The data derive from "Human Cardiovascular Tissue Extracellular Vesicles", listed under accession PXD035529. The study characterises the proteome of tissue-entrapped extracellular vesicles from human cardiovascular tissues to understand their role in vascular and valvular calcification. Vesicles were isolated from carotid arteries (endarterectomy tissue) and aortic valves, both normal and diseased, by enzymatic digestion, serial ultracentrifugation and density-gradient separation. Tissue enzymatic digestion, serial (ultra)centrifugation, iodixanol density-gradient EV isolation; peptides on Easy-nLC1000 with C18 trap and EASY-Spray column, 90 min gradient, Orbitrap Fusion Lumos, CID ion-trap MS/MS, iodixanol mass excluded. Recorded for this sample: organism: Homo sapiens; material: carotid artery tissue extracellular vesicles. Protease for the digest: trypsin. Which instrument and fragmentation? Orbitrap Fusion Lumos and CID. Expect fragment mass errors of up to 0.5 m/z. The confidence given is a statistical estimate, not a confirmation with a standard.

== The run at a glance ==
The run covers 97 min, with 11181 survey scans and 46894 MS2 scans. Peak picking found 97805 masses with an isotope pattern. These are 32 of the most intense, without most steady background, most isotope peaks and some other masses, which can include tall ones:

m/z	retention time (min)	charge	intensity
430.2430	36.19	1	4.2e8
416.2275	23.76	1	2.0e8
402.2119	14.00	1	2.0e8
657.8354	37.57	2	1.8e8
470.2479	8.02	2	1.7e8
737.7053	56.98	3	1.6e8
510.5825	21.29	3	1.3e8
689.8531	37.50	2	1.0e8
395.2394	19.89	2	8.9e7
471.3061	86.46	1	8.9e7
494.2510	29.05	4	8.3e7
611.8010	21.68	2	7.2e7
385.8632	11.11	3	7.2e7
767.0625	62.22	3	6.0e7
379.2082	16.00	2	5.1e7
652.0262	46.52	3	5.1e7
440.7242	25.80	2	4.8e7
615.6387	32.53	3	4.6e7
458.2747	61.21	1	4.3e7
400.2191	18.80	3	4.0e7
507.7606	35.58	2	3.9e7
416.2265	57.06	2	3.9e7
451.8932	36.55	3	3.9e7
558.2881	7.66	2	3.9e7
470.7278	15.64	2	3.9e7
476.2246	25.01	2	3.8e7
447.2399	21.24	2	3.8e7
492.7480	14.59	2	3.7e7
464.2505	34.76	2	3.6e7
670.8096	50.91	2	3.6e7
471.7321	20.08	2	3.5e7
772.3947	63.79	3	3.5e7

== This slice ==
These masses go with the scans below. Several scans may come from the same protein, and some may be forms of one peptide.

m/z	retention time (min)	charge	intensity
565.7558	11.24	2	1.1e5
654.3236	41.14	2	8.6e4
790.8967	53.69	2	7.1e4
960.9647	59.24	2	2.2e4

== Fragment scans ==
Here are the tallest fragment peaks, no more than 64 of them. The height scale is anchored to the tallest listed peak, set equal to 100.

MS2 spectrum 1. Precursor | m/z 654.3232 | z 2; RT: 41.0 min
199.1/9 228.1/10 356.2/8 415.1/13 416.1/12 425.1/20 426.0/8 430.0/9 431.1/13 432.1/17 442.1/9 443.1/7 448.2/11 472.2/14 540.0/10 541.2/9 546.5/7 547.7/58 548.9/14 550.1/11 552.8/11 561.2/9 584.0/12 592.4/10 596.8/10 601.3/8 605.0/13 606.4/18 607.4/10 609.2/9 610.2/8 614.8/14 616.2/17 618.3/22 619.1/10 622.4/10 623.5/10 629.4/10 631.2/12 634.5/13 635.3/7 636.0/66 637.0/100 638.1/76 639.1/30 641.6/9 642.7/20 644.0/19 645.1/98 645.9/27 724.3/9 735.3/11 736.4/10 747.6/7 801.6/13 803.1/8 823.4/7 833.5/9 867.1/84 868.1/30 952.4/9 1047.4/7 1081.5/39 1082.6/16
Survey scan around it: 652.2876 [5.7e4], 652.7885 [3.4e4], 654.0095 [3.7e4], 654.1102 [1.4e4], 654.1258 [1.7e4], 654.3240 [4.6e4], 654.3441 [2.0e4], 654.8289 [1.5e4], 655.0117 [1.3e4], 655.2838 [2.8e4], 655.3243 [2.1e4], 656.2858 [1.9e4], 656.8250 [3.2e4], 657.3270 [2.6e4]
Possible sequences:
1) LIEEVM(diox)IGEDK - fair
Marked peaks:
199.1/9(a2) 228.1/10(none) 356.2/8(b3) 415.1/13(none) 416.1/12(none) 425.1/20(none) 426.0/8(none) 430.0/9(none) 431.1/13(y4-NH3) 432.1/17(none) 442.1/9(none) 443.1/7(none) 448.2/11(y4) 472.2/14(none) 540.0/10(none) 541.2/9(none) 546.5/7(none) 547.7/58(none) 548.9/14(none) 550.1/11(none) 552.8/11(none) 561.2/9(y5) 584.0/12(none) 592.4/10(none) 596.8/10(none) 601.3/8(none) 605.0/13(none) 606.4/18(none) 607.4/10(none) 609.2/9(none) 610.2/8(none) 614.8/14(none) 616.2/17(none) 618.3/22(none) 619.1/10(none) 622.4/10(none) 623.5/10(none) 629.4/10(none) 631.2/12(none) 634.5/13(none) 635.3/7(none) 636.0/66(none) 637.0/100(none) 638.1/76(none) 639.1/30(none) 641.6/9(none) 642.7/20(none) 644.0/19(none) 645.1/98(prec-H2O++) 645.9/27(none) 724.3/9(y6) 735.3/11(none) 736.4/10(none) 747.6/7(none) 801.6/13(none) 803.1/8(none) 823.4/7(y7) 833.5/9(none) 867.1/84(none) 868.1/30(none) 952.4/9(y8) 1047.4/7(none) 1081.5/39(y9) 1082.6/16(y9 iso1)

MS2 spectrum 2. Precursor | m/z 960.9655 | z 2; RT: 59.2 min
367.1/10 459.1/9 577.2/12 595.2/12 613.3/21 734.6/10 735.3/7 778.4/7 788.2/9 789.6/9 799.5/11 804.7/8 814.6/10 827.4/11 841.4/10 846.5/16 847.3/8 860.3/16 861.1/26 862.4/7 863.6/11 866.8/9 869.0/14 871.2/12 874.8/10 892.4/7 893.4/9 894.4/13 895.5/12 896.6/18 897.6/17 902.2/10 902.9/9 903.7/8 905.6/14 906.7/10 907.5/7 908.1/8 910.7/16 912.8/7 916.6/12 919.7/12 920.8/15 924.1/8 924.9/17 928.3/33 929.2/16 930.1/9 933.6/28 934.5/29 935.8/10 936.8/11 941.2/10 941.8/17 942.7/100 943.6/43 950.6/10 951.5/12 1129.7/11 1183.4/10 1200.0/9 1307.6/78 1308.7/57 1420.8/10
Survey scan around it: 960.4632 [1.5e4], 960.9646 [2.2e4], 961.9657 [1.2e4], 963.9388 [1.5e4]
Possible sequences:
1) EAPDSLPEFTVQM(ox)GNLR with an M+1 precursor - fair
Marked peaks:
367.1/10(none) 459.1/9(none) 577.2/12(none) 595.2/12(b6-H2O) 613.3/21(b6) 734.6/10(y6) 735.3/7(none) 778.4/7(none) 788.2/9(none) 789.6/9(none) 799.5/11(none) 804.7/8(none) 814.6/10(none) 827.4/11(none) 841.4/10(none) 846.5/16(none) 847.3/8(none) 860.3/16(none) 861.1/26(none) 862.4/7(none) 863.6/11(none) 866.8/9(none) 869.0/14(none) 871.2/12(none) 874.8/10(none) 892.4/7(none) 893.4/9(none) 894.4/13(none) 895.5/12(none) 896.6/18(none) 897.6/17(none) 902.2/10(none) 902.9/9(none) 903.7/8(none) 905.6/14(none) 906.7/10(none) 907.5/7(none) 908.1/8(none) 910.7/16(none) 912.8/7(none) 916.6/12(none) 919.7/12(none) 920.8/15(none) 924.1/8(none) 924.9/17(none) 928.3/33(none) 929.2/16(none) 930.1/9(none) 933.6/28(none) 934.5/29(y8) 935.8/10(none) 936.8/11(none) 941.2/10(none) 941.8/17(none) 942.7/100(none) 943.6/43(none) 950.6/10(none) 951.5/12(prec-H2O++) 1129.7/11(none) 1183.4/10(none) 1200.0/9(none) 1307.6/78(y11) 1308.7/57(y11 iso1) 1420.8/10(y12)

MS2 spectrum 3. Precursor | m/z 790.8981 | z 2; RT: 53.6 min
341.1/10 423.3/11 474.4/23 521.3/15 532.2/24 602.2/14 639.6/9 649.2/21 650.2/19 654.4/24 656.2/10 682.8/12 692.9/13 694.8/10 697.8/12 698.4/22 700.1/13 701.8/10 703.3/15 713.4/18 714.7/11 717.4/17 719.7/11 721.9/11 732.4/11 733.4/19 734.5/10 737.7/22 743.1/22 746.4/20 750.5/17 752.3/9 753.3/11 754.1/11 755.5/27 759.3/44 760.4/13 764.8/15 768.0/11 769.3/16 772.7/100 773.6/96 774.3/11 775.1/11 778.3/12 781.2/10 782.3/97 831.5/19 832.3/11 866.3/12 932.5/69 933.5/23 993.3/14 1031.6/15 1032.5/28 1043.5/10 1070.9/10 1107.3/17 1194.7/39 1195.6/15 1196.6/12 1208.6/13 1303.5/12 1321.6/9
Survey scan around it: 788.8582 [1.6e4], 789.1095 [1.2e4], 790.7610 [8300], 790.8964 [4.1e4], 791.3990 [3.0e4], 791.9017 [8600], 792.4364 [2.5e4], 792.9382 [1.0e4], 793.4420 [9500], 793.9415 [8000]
Possible sequences:
1) DASLM(diox)VTNDGATILK - good
Marked peaks:
341.1/10(none) 423.3/11(none) 474.4/23(y4) 521.3/15(none) 532.2/24(b5-H2O) 602.2/14(none) 639.6/9(none) 649.2/21(b6) 650.2/19(none) 654.4/24(y12++) 656.2/10(none) 682.8/12(none) 692.9/13(none) 694.8/10(none) 697.8/12(none) 698.4/22(none) 700.1/13(none) 701.8/10(none) 703.3/15(none) 713.4/18(none) 714.7/11(none) 717.4/17(y7) 719.7/11(none) 721.9/11(none) 732.4/11(b7-H2O) 733.4/19(y14++) 734.5/10(none) 737.7/22(none) 743.1/22(none) 746.4/20(none) 750.5/17(none) 752.3/9(none) 753.3/11(none) 754.1/11(none) 755.5/27(none) 759.3/44(none) 760.4/13(none) 764.8/15(none) 768.0/11(none) 769.3/16(none) 772.7/100(none) 773.6/96(none) 774.3/11(none) 775.1/11(none) 778.3/12(none) 781.2/10(none) 782.3/97(prec-H2O++) 831.5/19(y8) 832.3/11(none) 866.3/12(none) 932.5/69(y9) 933.5/23(y9 iso1) 993.3/14(none) 1031.6/15(y10) 1032.5/28(none) 1043.5/10(none) 1070.9/10(none) 1107.3/17(none) 1194.7/39(y11) 1195.6/15(y11 iso1) 1196.6/12(none) 1208.6/13(b12) 1303.5/12(b13-H2O) 1321.6/9(b13)

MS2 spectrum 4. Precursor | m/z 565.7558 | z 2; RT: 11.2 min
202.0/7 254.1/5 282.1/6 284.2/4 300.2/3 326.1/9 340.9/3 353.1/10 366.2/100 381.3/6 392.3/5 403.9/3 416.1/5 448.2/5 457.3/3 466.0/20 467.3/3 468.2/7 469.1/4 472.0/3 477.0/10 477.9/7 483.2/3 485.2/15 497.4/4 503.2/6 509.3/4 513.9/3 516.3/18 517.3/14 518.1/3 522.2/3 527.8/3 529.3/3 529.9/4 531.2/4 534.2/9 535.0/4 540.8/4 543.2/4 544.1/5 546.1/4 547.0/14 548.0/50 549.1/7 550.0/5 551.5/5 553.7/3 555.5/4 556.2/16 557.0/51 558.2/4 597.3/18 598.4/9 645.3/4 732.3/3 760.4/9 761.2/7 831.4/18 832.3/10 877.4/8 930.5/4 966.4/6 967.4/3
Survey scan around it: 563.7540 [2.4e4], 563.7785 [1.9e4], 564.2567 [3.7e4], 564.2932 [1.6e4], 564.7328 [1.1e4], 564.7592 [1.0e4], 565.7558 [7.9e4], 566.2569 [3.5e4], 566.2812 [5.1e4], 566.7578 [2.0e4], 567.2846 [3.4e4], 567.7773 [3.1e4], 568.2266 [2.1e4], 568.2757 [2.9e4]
Possible sequences:
1) EAVAM(diox)ESYAK - good
Marked peaks:
202.0/7(none) 254.1/5(none) 282.1/6(b3-H2O) 284.2/4(none) 300.2/3(b3) 326.1/9(none) 340.9/3(none) 353.1/10(b4-H2O) 366.2/100(none) 381.3/6(y3) 392.3/5(none) 403.9/3(none) 416.1/5(none) 448.2/5(none) 457.3/3(none) 466.0/20(y8++) 467.3/3(none) 468.2/7(none) 469.1/4(none) 472.0/3(none) 477.0/10(none) 477.9/7(none) 483.2/3(none) 485.2/15(none) 497.4/4(none) 503.2/6(none) 509.3/4(none) 513.9/3(none) 516.3/18(b5-H2O) 517.3/14(none) 518.1/3(none) 522.2/3(none) 527.8/3(none) 529.3/3(none) 529.9/4(none) 531.2/4(none) 534.2/9(b5) 535.0/4(b5 iso1) 540.8/4(none) 543.2/4(none) 544.1/5(none) 546.1/4(none) 547.0/14(none) 548.0/50(none) 549.1/7(none) 550.0/5(none) 551.5/5(none) 553.7/3(none) 555.5/4(none) 556.2/16(none) 557.0/51(prec-H2O++) 558.2/4(none) 597.3/18(y5) 598.4/9(y5 iso1) 645.3/4(b6-H2O) 732.3/3(b7-H2O) 760.4/9(y6) 761.2/7(none) 831.4/18(y7) 832.3/10(y7 iso1) 877.4/8(none) 930.5/4(y8) 966.4/6(b9-H2O) 967.4/3(b9-H2O iso1)

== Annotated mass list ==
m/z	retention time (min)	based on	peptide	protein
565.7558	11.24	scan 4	EAVAM(diox)ESYAK	CCT2
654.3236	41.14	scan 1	LIEEVM(diox)IGEDK (uncertain)	CCT2, if the peptide is right
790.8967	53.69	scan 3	DASLM(diox)VTNDGATILK	CCT2
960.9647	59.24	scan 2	EAPDSLPEFTVQM(ox)GNLR with an M+1 precursor (uncertain)	PLXNB1, if the peptide is right

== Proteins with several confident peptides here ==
- Scans 3 and 4: 2 peptides of T-complex protein 1 subunit beta (CCT2, P78371). These scans cover residues 58-72 and 432-441 of its 535 residues. Scan 1 may belong here too.